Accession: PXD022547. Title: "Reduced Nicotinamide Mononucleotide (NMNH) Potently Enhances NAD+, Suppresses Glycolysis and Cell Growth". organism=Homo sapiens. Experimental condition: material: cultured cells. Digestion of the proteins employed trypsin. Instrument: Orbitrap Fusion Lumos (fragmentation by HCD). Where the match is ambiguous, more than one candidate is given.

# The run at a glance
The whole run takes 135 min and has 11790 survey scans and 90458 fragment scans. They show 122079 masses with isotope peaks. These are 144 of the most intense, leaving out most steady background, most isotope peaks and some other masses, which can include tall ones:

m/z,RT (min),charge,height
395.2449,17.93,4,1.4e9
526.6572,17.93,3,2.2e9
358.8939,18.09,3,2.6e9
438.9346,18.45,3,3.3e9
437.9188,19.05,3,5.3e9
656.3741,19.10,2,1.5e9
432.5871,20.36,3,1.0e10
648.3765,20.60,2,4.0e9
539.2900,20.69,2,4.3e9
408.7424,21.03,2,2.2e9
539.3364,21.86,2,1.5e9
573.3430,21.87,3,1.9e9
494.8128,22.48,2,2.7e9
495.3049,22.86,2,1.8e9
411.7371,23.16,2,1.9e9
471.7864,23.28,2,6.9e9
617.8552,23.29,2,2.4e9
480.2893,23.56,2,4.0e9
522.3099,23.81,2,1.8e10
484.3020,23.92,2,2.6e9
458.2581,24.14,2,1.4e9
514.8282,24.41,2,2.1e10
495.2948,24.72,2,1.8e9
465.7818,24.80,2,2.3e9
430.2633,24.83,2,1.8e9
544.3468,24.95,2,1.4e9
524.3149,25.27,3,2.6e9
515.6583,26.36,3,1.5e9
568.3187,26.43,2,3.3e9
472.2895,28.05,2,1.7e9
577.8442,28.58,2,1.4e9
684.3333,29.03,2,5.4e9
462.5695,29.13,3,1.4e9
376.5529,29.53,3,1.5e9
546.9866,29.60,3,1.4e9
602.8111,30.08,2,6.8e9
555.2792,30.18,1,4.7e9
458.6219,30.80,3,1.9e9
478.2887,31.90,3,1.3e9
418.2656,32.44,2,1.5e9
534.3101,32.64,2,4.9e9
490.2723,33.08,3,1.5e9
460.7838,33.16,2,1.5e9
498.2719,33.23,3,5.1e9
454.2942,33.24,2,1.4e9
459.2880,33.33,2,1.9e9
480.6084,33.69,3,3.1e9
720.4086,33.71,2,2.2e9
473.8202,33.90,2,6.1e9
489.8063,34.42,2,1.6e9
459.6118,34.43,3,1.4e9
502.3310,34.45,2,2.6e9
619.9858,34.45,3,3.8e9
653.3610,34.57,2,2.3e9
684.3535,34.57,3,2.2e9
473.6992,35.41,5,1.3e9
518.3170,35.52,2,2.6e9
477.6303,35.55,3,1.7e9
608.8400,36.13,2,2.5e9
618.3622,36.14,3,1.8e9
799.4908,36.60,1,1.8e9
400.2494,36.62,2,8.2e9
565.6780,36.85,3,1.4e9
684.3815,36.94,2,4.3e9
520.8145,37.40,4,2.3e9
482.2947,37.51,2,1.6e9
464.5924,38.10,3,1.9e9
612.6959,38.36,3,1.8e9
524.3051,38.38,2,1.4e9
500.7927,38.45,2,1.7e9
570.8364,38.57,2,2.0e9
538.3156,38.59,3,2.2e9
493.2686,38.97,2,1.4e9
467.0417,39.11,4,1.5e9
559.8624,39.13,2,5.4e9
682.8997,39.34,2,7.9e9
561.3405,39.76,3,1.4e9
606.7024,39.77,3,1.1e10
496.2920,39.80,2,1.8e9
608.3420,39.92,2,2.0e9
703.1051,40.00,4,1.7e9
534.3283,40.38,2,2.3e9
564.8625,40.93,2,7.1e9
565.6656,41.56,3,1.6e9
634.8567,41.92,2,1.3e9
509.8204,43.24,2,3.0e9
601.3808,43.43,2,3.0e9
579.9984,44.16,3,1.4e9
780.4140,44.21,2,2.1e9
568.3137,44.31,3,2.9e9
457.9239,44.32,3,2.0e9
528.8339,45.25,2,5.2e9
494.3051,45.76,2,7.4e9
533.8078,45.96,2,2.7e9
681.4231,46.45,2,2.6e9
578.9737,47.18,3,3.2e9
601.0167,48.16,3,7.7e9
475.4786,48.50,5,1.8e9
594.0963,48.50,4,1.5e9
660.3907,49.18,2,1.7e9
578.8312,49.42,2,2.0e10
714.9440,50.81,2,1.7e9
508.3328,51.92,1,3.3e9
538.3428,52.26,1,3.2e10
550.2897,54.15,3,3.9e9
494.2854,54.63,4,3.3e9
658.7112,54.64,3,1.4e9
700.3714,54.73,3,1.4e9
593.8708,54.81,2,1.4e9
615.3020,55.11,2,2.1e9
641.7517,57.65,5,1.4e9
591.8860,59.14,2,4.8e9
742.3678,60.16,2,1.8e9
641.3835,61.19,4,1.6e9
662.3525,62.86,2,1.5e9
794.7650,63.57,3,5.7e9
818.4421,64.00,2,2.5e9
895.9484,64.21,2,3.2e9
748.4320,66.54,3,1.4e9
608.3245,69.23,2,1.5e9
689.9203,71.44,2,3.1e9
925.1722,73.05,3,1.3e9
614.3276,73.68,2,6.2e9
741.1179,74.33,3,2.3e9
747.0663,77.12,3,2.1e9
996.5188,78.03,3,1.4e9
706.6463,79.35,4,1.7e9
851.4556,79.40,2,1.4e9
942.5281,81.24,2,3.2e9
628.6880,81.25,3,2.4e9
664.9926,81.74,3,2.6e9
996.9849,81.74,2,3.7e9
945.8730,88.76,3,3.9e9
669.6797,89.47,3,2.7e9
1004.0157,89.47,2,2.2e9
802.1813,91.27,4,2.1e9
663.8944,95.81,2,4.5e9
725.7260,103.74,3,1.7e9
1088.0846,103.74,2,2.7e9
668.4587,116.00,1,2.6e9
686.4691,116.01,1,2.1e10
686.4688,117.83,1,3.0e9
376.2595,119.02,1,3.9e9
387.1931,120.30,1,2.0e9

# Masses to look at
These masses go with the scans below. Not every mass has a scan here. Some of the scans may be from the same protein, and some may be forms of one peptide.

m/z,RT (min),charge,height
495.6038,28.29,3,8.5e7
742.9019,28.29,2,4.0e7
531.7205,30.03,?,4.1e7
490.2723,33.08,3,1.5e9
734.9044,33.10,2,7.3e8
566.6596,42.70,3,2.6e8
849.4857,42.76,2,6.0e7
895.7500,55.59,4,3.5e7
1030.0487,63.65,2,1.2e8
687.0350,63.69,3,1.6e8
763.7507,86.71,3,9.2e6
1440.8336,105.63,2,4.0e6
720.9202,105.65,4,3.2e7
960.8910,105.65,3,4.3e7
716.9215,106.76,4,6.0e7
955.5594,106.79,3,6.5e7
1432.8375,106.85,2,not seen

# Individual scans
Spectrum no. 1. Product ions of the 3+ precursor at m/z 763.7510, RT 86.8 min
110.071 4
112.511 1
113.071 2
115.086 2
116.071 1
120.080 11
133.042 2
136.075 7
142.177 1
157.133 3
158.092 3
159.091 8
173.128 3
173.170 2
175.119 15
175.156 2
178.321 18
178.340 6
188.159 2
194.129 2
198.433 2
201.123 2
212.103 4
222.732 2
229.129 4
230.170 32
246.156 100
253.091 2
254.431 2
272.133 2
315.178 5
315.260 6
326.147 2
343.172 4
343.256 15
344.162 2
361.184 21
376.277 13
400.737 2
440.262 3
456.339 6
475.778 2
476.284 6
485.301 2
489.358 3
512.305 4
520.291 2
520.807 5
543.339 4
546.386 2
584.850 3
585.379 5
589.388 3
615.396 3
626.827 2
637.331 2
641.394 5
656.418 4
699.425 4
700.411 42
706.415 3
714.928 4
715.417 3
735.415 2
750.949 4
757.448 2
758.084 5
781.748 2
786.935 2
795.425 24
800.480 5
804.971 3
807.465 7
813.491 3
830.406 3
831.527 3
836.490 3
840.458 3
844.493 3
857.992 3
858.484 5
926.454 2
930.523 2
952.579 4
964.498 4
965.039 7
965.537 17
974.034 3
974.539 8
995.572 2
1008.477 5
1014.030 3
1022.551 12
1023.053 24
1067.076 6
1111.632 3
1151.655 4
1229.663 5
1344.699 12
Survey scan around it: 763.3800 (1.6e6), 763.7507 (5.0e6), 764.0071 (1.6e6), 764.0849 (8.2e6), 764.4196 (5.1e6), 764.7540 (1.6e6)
Fragment matches:
y1 +R	175.119
y2 +A	246.156
y3 +N(deam)	361.184
y9	1008.477
y14 2+	795.425
b1 +(tmt)-I	343.256
b2 +I	456.339
b3 +E	585.379
b4 +D	700.411
b5 +L	813.491
b6 2+ +R	485.301
b8 2+ +AQ	584.850
b9 2+ +I	641.394
b10 2+ +F	714.928
b12 2+ +AN	807.465
b13 2+ +T	857.992
b15 2+ +VD	965.039
b16 2+ +N(deam)	1022.551
y1-NH3	158.092
y2-NH3	229.129
y3-H2O	343.172
y3-NH3	344.162
b6-NH3	952.579
b7-NH3 2+	512.305
b8-NH3	1151.655
b10-NH3 2+	706.415
b16-NH3 2+	1014.030
a1	315.260
p-NH3 3+	758.084
int. TV-CO	173.128
int. TV	201.123
F immonium	120.080
cleaved tag	230.170
b16 2+ iso1	1023.053
Sequence: (tmt)-IIEDLRAQIFANTVDN(deam)AR
Confidence: 0.99
Other candidates: none
From: Keratin, type I cytoskeletal 18 (KRT18, P05783) (or a close relative)

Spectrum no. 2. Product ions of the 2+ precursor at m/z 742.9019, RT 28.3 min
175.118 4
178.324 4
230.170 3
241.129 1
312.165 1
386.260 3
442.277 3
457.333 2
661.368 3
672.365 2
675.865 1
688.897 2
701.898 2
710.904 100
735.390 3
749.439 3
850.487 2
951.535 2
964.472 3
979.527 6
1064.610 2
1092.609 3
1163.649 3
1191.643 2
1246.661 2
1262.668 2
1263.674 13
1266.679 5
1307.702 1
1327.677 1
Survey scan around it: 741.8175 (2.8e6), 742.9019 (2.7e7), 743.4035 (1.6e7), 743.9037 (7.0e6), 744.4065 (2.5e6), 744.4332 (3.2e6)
Fragment matches:
y1 +R	175.118
b2 +VK(tmt)	457.333
b4 +YE	749.439
b5 +T	850.487
b6 +E	979.527
b7 +L	1092.609
b8 +A	1163.649
y4-CH4SO	442.277
y6-CH4SO	672.365
y8-CH4SO	964.472
a6	951.535
p-CH4SO 2+	710.904
cleaved tag	230.170
Sequence: VK(tmt)YETELAM(ox)R
Confidence: 0.90
Other candidates: none
From: Keratin, type I cytoskeletal 18 (KRT18, P05783) (or a close relative)

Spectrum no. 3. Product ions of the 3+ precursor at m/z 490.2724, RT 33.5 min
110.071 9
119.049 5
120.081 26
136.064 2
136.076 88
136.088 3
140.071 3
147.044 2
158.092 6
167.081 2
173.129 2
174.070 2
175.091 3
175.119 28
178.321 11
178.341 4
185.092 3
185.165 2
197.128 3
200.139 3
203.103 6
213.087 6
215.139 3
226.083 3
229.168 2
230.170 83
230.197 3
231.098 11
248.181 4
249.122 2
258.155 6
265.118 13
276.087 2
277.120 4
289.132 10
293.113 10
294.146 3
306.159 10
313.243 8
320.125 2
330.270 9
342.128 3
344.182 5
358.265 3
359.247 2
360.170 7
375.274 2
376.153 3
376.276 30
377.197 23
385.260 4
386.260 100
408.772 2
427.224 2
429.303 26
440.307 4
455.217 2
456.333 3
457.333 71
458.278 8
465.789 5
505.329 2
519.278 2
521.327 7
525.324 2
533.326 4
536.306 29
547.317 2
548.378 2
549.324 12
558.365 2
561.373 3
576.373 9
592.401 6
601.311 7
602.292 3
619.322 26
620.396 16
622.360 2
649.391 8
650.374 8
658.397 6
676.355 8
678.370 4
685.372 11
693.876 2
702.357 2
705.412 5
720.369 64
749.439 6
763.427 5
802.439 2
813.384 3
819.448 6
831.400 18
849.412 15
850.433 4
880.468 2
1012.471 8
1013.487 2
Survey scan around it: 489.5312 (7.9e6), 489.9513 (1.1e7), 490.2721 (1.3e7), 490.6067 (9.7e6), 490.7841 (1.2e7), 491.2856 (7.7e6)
Against scan 2, the neutral mass is about 15.99 Da lighter. Recurring here: scan 2's b2, b4 and y1.
Fragment matches:
y1 +R	175.119
y2 +M	306.159
y3 +A	377.197
y5 +EL	619.322
y6 +T	720.369
y7 +E	849.412
y8 +Y	1012.471
y9 2+ +K(tmt)	685.372
b2 +VK(tmt)	457.333
b2 2+	229.168
b3 +Y	620.396
b4 +E	749.439
y1-NH3	158.092
y2-NH3	289.132
y3-NH3	360.170
y5-H2O	601.311
y5-NH3	602.292
y6-H2O	702.357
y7-H2O	831.400
b2-NH3	440.307
a3	592.401
int. ET-CO	203.103
int. ET-H2O	213.087
int. ET	231.098
int. YE-CO	265.118
int. YE	293.113
int. TEL	344.182
int. K(tmt)Y	521.327
int. K(tmt)YE	650.374
Y immonium	136.076
cleaved tag	230.170
Sequence: VK(tmt)YETELAMR
Confidence: 0.99
Other candidates: none
From: Keratin, type I cytoskeletal 18 (KRT18, P05783) (or a close relative)

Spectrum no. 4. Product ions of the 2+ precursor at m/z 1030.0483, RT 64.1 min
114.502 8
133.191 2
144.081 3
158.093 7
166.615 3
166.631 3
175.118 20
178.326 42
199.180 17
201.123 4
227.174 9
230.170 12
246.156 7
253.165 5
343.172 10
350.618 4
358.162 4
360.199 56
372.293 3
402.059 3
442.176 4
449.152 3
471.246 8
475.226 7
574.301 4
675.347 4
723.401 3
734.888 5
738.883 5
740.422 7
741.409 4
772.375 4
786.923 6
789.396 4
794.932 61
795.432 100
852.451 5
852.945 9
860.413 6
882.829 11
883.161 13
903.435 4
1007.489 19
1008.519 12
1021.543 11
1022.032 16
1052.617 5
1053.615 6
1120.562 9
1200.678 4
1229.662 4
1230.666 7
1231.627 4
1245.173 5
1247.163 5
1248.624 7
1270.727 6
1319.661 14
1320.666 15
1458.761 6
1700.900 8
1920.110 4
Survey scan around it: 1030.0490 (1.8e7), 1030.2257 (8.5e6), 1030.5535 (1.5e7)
Fragment matches:
y1 +R	175.118
y2 +A	246.156
y3 +N	360.199
y4 +D	475.226
y5 +V	574.301
y6 +T	675.347
y7 +N	789.396
y8 +A	860.413
y9 +F	1007.489
y10 +I	1120.562
y11 +Q	1248.624
y12 +A	1319.661
y14 2+ +LR	794.932
y15 2+ +D	852.451
b2 +II	227.174
b4 +ED	471.246
b6 +LR	740.422
b9 +AQI	1052.617
b11 +FA	1270.727
y1-NH3	158.093
y3-NH3	343.172
y11-NH3	1231.627
y13-NH3	1458.761
b6-NH3	723.401
b13-NH3 2+	734.888
a2	199.180
p-NH3 2+	1021.543
int. TV	201.123
int. IED	358.162
y14 2+ iso1	795.432
y15 2+ iso1	852.945
b9 iso1	1053.615
y12 iso1	1320.666
Sequence: IIEDLRAQIFANTVDNAR
Confidence: 0.99
Other candidates: none
From: Keratin, type I cytoskeletal 18 (KRT18, P05783) (or a close relative)

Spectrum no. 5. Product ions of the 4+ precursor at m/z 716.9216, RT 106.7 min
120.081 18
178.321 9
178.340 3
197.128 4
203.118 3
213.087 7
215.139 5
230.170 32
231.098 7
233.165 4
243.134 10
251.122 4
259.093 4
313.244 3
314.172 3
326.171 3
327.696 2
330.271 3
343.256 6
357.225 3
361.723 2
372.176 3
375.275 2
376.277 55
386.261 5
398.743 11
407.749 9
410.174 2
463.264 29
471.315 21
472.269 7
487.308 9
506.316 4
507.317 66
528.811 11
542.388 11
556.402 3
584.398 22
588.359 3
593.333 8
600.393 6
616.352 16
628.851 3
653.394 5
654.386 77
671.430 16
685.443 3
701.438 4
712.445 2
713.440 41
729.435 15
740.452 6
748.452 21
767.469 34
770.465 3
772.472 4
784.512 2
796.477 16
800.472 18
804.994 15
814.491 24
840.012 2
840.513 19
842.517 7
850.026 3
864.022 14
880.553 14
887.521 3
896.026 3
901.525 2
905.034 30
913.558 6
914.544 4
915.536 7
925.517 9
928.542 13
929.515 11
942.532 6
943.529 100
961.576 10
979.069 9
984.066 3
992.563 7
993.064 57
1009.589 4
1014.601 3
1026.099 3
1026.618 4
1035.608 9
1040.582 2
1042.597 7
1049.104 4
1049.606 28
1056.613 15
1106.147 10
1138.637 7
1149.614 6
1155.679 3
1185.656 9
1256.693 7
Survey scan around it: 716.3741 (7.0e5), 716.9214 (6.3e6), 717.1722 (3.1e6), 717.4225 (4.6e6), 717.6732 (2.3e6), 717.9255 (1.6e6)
Fragment matches:
y1 +K(tmt)	376.277
y2 +M	507.317
y3 +F	654.386
y3 2+	327.696
y4 +L	767.469
y5 +L	880.553
y6 +E	1009.589
y7 +E	1138.637
y8 2+ +K(tmt)	748.452
y9 2+ +L	804.994
y10 2+ +A	840.513
y11 2+ +E	905.034
y12 2+ +I	961.576
y13 2+ +E	1026.099
b1 +(tmt)-L	343.256
b2 +Q	471.315
b3 +L	584.398
b4 +E	713.440
b5 +T	814.491
b6 +E	943.529
b7 +I	1056.613
b8 +E	1185.656
b9 +A	1256.693
b11 2+ +LK(tmt)	864.022
b12 2+ +E	928.542
b13 2+ +E	993.064
b14 2+ +L	1049.606
b15 2+ +L	1106.147
y6-NH3	992.563
y11-H2O 2+	896.026
b5-H2O	796.477
b6-H2O	925.517
b13-H2O 2+	984.066
a3	556.402
a4	685.443
a6	915.536
int. ET-H2O	213.087
int. LE-CO	215.139
int. ET	231.098
int. LE	243.134
int. EE	259.093
int. IEA	314.172
int. EIE	372.176
int. K(tmt)E	487.308
int. ALK(tmt)	542.388
int. LK(tmt)E	600.393
int. K(tmt)EE	616.352
int. EALK(tmt)	671.430
int. LK(tmt)EE	729.435
F immonium	120.081
cleaved tag	230.170
Sequence: (tmt)-LQLETEIEALK(tmt)EELLFMK(tmt)
Confidence: 0.99
Other candidates: none
From: Keratin, type I cytoskeletal 18 (KRT18, P05783) (or a close relative)

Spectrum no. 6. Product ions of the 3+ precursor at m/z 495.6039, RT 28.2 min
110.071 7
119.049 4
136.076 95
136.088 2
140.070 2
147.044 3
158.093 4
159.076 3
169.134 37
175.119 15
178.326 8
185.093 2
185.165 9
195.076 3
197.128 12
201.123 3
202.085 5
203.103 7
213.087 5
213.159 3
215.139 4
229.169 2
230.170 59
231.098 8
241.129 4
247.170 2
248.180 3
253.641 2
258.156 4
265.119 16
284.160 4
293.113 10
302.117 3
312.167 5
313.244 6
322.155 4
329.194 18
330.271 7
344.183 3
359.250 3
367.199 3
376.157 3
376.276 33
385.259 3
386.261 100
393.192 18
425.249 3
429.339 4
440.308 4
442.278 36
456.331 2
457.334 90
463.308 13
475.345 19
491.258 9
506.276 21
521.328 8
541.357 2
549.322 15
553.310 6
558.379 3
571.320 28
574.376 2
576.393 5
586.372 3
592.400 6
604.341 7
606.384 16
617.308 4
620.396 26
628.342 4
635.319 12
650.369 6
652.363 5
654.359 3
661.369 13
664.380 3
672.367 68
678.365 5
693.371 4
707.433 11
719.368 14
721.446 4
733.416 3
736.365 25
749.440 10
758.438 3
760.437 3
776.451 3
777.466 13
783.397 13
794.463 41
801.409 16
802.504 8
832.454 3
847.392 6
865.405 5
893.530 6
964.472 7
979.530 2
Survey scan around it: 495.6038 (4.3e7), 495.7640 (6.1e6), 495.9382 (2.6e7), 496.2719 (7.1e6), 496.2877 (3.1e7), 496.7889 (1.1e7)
The same neutral mass as scan 2, in a different charge state and at about the same time. Recurring here: scan 2's b2, b4, b6 and y1.
Fragment matches:
y1 +R	175.119
y2 +M(ox)	322.155
y3 +A	393.192
y4 +L	506.276
y4 2+	253.641
y5 +E	635.319
y6 +T	736.365
y7 +E	865.405
y9 2+ +K(tmt)Y	693.371
b2 +VK(tmt)	457.334
b2 2+	229.169
b3 +Y	620.396
b4 +E	749.440
b6 +TE	979.530
y1-NH3	158.093
y2-CH4SO	258.156
y3-CH4SO	329.194
y4-CH4SO	442.278
y5-CH4SO	571.320
y5-H2O	617.308
y6-CH4SO	672.367
y7-CH4SO	801.409
y7-H2O	847.392
y8-CH4SO	964.472
y9-CH4SO 2+	661.369
b2-NH3	440.308
a2	429.339
a3	592.400
a4	721.446
int. TEL	344.183
int. K(tmt)YE	650.369
Y immonium	136.076
cleaved tag	230.170
Sequence: VK(tmt)YETELAM(ox)R
Confidence: 0.99
Other candidates: none
From: Keratin, type I cytoskeletal 18 (KRT18, P05783) (or a close relative)

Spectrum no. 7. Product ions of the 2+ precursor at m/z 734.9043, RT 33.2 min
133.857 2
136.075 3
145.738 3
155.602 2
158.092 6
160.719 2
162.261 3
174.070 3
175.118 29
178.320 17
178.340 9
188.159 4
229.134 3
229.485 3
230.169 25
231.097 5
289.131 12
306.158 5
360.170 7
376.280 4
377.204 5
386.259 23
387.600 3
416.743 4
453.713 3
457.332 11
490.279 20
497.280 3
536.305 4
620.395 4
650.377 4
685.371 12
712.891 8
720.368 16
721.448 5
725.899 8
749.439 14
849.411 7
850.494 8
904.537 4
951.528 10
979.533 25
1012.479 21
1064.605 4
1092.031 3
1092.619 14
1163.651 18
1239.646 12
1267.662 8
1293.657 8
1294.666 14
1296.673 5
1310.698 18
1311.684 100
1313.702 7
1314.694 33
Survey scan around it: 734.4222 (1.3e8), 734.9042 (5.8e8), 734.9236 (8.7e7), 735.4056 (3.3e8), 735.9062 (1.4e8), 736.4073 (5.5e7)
The same neutral mass as scan 3, at another charge and at about the same time. Shared peaks include that scan's b4, y1, y2, y3, y6, y7, y8 and y9 2+.
Fragment matches:
y1 +R	175.118
y2 +M	306.158
y3 +A	377.204
y4 +L	490.279
y6 +TE	720.368
y7 +E	849.411
y8 +Y	1012.479
y9 2+ +K(tmt)	685.371
b2 +VK(tmt)	457.332
b3 +Y	620.395
b4 +E	749.439
b5 +T	850.494
b6 +E	979.533
b7 +L	1092.619
b8 +A	1163.651
y1-NH3	158.092
y2-NH3	289.131
y3-NH3	360.170
b5-H2O 2+	416.743
a4	721.448
a6	951.528
p-H2O 2+	725.899
int. ET	231.097
Y immonium	136.075
cleaved tag	230.169
Sequence: VK(tmt)YETELAMR
Confidence: 0.99
Other candidates: none
From: Keratin, type I cytoskeletal 18 (KRT18, P05783) (or a close relative)

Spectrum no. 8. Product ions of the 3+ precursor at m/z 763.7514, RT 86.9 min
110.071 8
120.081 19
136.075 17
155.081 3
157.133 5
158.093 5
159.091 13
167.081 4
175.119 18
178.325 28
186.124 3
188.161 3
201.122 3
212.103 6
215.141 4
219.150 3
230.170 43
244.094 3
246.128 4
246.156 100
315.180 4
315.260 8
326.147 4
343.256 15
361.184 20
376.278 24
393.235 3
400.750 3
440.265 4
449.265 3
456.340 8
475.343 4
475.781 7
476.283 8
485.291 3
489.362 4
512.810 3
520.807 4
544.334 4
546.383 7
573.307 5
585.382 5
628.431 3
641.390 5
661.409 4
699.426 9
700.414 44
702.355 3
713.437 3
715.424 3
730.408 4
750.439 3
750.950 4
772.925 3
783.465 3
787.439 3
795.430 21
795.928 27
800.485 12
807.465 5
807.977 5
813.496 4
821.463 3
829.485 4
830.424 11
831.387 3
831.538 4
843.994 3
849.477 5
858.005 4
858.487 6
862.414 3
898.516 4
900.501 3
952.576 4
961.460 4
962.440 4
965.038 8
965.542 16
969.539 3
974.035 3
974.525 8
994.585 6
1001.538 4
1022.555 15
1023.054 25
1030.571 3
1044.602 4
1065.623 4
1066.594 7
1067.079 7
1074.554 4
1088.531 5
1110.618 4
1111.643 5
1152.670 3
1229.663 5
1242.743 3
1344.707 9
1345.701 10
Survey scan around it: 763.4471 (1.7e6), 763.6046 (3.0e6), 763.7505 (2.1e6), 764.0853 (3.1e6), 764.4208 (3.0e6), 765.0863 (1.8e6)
The same precursor as scan 1 and at about the same time. Recurring here: that scan's b12 2+, b13 2+, b15 2+, b16 2+, y1, y2, y3 and y14 2+.
Fragment matches:
y1 +R	175.119
y2 +A	246.156
y3 +N(deam)	361.184
y14 2+	795.430
b1 +(tmt)-I	343.256
b2 +I	456.340
b3 +E	585.382
b4 +D	700.414
b5 +L	813.496
b9 2+	641.390
b11 2+ +FA	750.439
b12 2+ +N	807.465
b13 2+ +T	858.005
b15 2+ +VD	965.038
b16 2+ +N(deam)	1022.555
y1-NH3	158.093
b6-NH3	952.576
b13-NH3 2+	849.477
b14-H2O 2+	898.516
a1	315.260
F immonium	120.081
cleaved tag	230.170
y14 2+ iso1	795.928
b15 2+ iso1	965.542
b16 2+ iso1	1023.054
Sequence: (tmt)-IIEDLRAQIFANTVDN(deam)AR
Confidence: 0.99
Other candidates: none
From: Keratin, type I cytoskeletal 18 (KRT18, P05783) (or a close relative)

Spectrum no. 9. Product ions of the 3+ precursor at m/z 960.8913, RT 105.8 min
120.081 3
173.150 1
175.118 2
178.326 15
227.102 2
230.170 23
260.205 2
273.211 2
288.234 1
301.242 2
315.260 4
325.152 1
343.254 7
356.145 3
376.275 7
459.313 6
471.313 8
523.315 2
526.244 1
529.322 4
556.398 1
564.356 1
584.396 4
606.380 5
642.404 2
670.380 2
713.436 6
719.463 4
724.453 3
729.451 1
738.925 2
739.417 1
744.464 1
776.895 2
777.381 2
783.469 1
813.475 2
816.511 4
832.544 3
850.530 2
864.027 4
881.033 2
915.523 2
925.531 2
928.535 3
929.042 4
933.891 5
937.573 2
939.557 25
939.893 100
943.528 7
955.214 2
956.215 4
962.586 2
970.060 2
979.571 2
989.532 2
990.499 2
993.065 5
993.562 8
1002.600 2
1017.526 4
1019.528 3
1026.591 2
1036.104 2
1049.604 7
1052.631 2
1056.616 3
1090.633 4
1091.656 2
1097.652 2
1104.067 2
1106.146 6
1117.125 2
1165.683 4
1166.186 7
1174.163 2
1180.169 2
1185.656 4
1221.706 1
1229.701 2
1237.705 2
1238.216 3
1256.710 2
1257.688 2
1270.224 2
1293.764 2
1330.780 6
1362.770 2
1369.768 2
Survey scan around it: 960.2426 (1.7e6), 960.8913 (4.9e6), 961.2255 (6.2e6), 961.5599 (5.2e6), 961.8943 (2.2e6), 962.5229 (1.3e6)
Against scan 5, this peptide measures about 15.99 Da heavier. Recurring here: that scan's b8, b9, b11 2+, b12 2+, b13 2+, b14 2+, b15 2+ and y1. Moved by the same mass: scan 5's y2 to 523.315, y3 to 670.380, y4 to 783.469.
Fragment matches:
y1 +K(tmt)	376.275
y2 +M(ox)	523.315
y3 +F	670.380
y4 +L	783.469
b1 +(tmt)-L	343.254
b2 +Q	471.313
b3 +L	584.396
b4 +E	713.436
b6 +TE	943.528
b7 +I	1056.616
b8 +E	1185.656
b9 +A	1256.710
b10 +L	1369.768
b11 2+ +K(tmt)	864.027
b12 2+ +E	928.535
b13 2+ +E	993.065
b14 2+ +L	1049.604
b15 2+ +L	1106.146
y2-CH4SO	459.313
y3-CH4SO	606.380
y4-CH4SO	719.463
y5-CH4SO	832.544
y7-CH4SO	1090.633
b6-H2O	925.531
a1	315.260
a3	556.398
p-CH4SO 3+	939.557
p-NH3 3+	955.214
F immonium	120.081
cleaved tag	230.170
b12 2+ iso1	929.042
b13 2+ iso1	993.562
Sequence: (tmt)-LQLETEIEALK(tmt)EELLFM(ox)K(tmt)
Confidence: 0.99
Other candidates: none
From: Keratin, type I cytoskeletal 18 (KRT18, P05783) (or a close relative)

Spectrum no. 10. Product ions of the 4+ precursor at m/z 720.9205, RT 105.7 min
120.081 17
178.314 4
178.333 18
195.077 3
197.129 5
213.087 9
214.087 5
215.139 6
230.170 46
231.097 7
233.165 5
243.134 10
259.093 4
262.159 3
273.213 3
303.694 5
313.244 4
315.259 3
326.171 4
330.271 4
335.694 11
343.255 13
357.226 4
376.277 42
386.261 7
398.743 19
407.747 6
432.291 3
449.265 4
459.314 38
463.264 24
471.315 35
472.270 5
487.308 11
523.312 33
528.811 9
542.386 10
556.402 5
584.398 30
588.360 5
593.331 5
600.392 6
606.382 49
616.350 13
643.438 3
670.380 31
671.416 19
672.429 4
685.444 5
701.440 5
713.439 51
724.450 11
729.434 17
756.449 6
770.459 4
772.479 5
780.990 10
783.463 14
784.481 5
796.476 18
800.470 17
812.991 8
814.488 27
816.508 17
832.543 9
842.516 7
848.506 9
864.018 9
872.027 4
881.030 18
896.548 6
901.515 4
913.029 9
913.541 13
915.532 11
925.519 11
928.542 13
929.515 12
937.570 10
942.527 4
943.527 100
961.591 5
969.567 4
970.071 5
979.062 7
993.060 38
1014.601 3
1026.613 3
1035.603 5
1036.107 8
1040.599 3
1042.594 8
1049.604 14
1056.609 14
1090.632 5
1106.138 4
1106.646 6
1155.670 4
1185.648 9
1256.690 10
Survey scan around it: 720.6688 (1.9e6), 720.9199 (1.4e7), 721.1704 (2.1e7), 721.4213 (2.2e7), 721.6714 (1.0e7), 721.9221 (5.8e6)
The same neutral mass as scan 9, at another charge and at about the same time. Recurring here: scan 9's b12 2+, b13 2+, b14 2+, b15 2+, y1, y2, y3 and y4.
Fragment matches:
y1 +K(tmt)	376.277
y2 +M(ox)	523.312
y2 2+	262.159
y3 +F	670.380
y3 2+	335.694
y4 +L	783.463
y5 +L	896.548
y8 2+ +K(tmt)EE	756.449
y9 2+ +L	812.991
y10 2+ +A	848.506
y11 2+ +E	913.029
y12 2+ +I	969.567
b1 +(tmt)-L	343.255
b2 +Q	471.315
b3 +L	584.398
b4 +E	713.439
b5 +T	814.488
b6 +E	943.527
b7 +I	1056.609
b8 +E	1185.648
b9 +A	1256.690
b11 2+ +LK(tmt)	864.018
b12 2+ +E	928.542
b13 2+ +E	993.060
b14 2+ +L	1049.604
b15 2+ +L	1106.138
y2-CH4SO	459.314
y3-CH4SO	606.382
y3-CH4SO 2+	303.694
y5-CH4SO	832.543
y6-CH4SO	961.591
y7-CH4SO	1090.632
y8-CH4SO 2+	724.450
y9-CH4SO 2+	780.990
y10-CH4SO 2+	816.508
y11-CH4SO 2+	881.030
y12-CH4SO 2+	937.570
b5-H2O	796.476
b6-H2O	925.519
b14-H2O 2+	1040.599
a1	315.259
a3	556.402
a4	685.444
a6	915.532
int. ET-H2O	213.087
int. LE-CO	215.139
int. ET	231.097
int. LE	243.134
int. EE	259.093
int. K(tmt)E	487.308
int. ALK(tmt)	542.386
int. LK(tmt)E	600.392
int. K(tmt)EE	616.350
int. LK(tmt)EE	729.434
F immonium	120.081
cleaved tag	230.170
y12 2+ iso1	970.071
b15 2+ iso1	1106.646
Sequence: (tmt)-LQLETEIEALK(tmt)EELLFM(ox)K(tmt)
Confidence: 0.99
Other candidates: none
From: Keratin, type I cytoskeletal 18 (KRT18, P05783) (or a close relative)

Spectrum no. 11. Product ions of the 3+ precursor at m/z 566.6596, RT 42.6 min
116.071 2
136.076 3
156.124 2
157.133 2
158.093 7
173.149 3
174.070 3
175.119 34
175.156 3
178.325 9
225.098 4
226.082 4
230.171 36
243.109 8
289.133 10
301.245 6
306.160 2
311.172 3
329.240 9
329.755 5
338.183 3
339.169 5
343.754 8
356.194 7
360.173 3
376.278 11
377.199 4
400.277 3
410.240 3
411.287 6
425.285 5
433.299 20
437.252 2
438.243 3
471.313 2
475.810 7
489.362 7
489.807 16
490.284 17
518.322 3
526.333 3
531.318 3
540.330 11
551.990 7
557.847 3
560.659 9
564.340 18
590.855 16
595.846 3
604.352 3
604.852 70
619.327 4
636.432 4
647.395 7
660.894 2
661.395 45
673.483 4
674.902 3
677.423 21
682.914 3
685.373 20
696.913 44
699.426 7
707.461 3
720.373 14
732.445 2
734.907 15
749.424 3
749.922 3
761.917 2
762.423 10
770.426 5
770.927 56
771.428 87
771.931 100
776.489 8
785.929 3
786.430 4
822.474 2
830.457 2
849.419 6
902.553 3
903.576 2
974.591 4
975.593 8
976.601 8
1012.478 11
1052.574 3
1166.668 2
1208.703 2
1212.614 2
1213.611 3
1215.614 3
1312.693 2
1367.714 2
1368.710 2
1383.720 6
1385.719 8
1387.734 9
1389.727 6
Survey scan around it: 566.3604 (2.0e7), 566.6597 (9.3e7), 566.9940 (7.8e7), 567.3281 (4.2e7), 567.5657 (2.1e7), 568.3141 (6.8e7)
Compared with scan 3, this peptide measures about 229.16 Da heavier. Recurring here: that scan's y1, y2, y3, y5, y6, y7, y8 and y9 2+. Shifted by that mass, divided by the ion's charge: scan 3's b2 2+ to 343.754.
Fragment matches:
y1 +R	175.119
y2 +M	306.160
y3 +A	377.199
y4 +L	490.284
y5 +E	619.327
y6 +T	720.373
y7 +E	849.419
y8 +Y	1012.478
y9 2+ +K(tmt)	685.373
b1 +(tmt)-V	329.240
b2 2+ +K(tmt)	343.754
b3 2+ +Y	425.285
b4 2+ +E	489.807
b5 2+ +T	540.330
b6 +E	1208.703
b6 2+	604.852
b7 2+ +L	661.395
b8 2+ +A	696.913
y1-NH3	158.093
y2-NH3	289.133
y3-NH3	360.173
b6-H2O 2+	595.846
a1	301.245
p-H2O 3+	560.659
Y immonium	136.076
cleaved tag	230.171
Sequence: (tmt)-VK(tmt)YETELAMR
Confidence: 0.99
Other candidates: none
From: Keratin, type I cytoskeletal 18 (KRT18, P05783) (or a close relative)

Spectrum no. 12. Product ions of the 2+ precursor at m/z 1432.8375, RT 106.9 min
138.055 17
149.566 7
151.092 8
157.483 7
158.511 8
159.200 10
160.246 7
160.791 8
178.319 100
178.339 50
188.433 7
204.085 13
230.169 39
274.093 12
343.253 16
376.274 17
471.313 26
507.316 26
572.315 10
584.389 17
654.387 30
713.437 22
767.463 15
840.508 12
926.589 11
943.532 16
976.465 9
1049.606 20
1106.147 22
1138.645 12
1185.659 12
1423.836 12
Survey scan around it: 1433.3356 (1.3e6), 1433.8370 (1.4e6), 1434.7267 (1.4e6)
The same neutral mass as scan 5, in a different charge state and at about the same time. The peaks in common include that scan's b14 2+, b15 2+, y1, y2, y3, y4, y7 and y10 2+.
Fragment matches:
y1 +K(tmt)	376.274
y2 +M	507.316
y3 +F	654.387
y4 +L	767.463
y7 +EEL	1138.645
y10 2+ +ALK(tmt)	840.508
b1 +(tmt)-L	343.253
b2 +Q	471.313
b3 +L	584.389
b4 +E	713.437
b6 +TE	943.532
b8 +IE	1185.659
b14 2+	1049.606
b15 2+ +L	1106.147
p-H2O 2+	1423.836
cleaved tag	230.169
Sequence: (tmt)-LQLETEIEALK(tmt)EELLFMK(tmt)
Confidence: 0.99
Other candidates: none
From: Keratin, type I cytoskeletal 18 (KRT18, P05783) (or a close relative)

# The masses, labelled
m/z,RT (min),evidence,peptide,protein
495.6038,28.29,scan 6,VK(tmt)YETELAM(ox)R,KRT18 (or a close relative)
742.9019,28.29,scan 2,VK(tmt)YETELAM(ox)R,KRT18 (or a close relative)
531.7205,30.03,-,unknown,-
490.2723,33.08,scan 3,VK(tmt)YETELAMR,KRT18 (or a close relative)
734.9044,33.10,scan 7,VK(tmt)YETELAMR,KRT18 (or a close relative)
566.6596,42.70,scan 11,(tmt)-VK(tmt)YETELAMR,KRT18 (or a close relative)
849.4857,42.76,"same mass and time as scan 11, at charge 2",(tmt)-VK(tmt)YETELAMR,KRT18 (or a close relative)
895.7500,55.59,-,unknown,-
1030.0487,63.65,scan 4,IIEDLRAQIFANTVDNAR,KRT18 (or a close relative)
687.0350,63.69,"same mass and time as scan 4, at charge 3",IIEDLRAQIFANTVDNAR,KRT18 (or a close relative)
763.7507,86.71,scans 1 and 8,(tmt)-IIEDLRAQIFANTVDN(deam)AR,KRT18 (or a close relative)
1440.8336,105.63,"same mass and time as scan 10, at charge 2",(tmt)-LQLETEIEALK(tmt)EELLFM(ox)K(tmt),KRT18 (or a close relative)
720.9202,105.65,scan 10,(tmt)-LQLETEIEALK(tmt)EELLFM(ox)K(tmt),KRT18 (or a close relative)
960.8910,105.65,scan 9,(tmt)-LQLETEIEALK(tmt)EELLFM(ox)K(tmt),KRT18 (or a close relative)
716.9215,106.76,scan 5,(tmt)-LQLETEIEALK(tmt)EELLFMK(tmt),KRT18 (or a close relative)
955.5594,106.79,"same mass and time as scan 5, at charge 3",(tmt)-LQLETEIEALK(tmt)EELLFMK(tmt),KRT18 (or a close relative)
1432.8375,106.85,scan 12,(tmt)-LQLETEIEALK(tmt)EELLFMK(tmt),KRT18 (or a close relative)

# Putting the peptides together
- Scans 1, 2, 3, 4, 5, 6, 7, 8, 9, 10, 11 and 12: 3 peptides of Keratin, type I cytoskeletal 18 (KRT18, P05783). These scans cover residues 132-149, 166-175 and 197-214 of its 430 residues.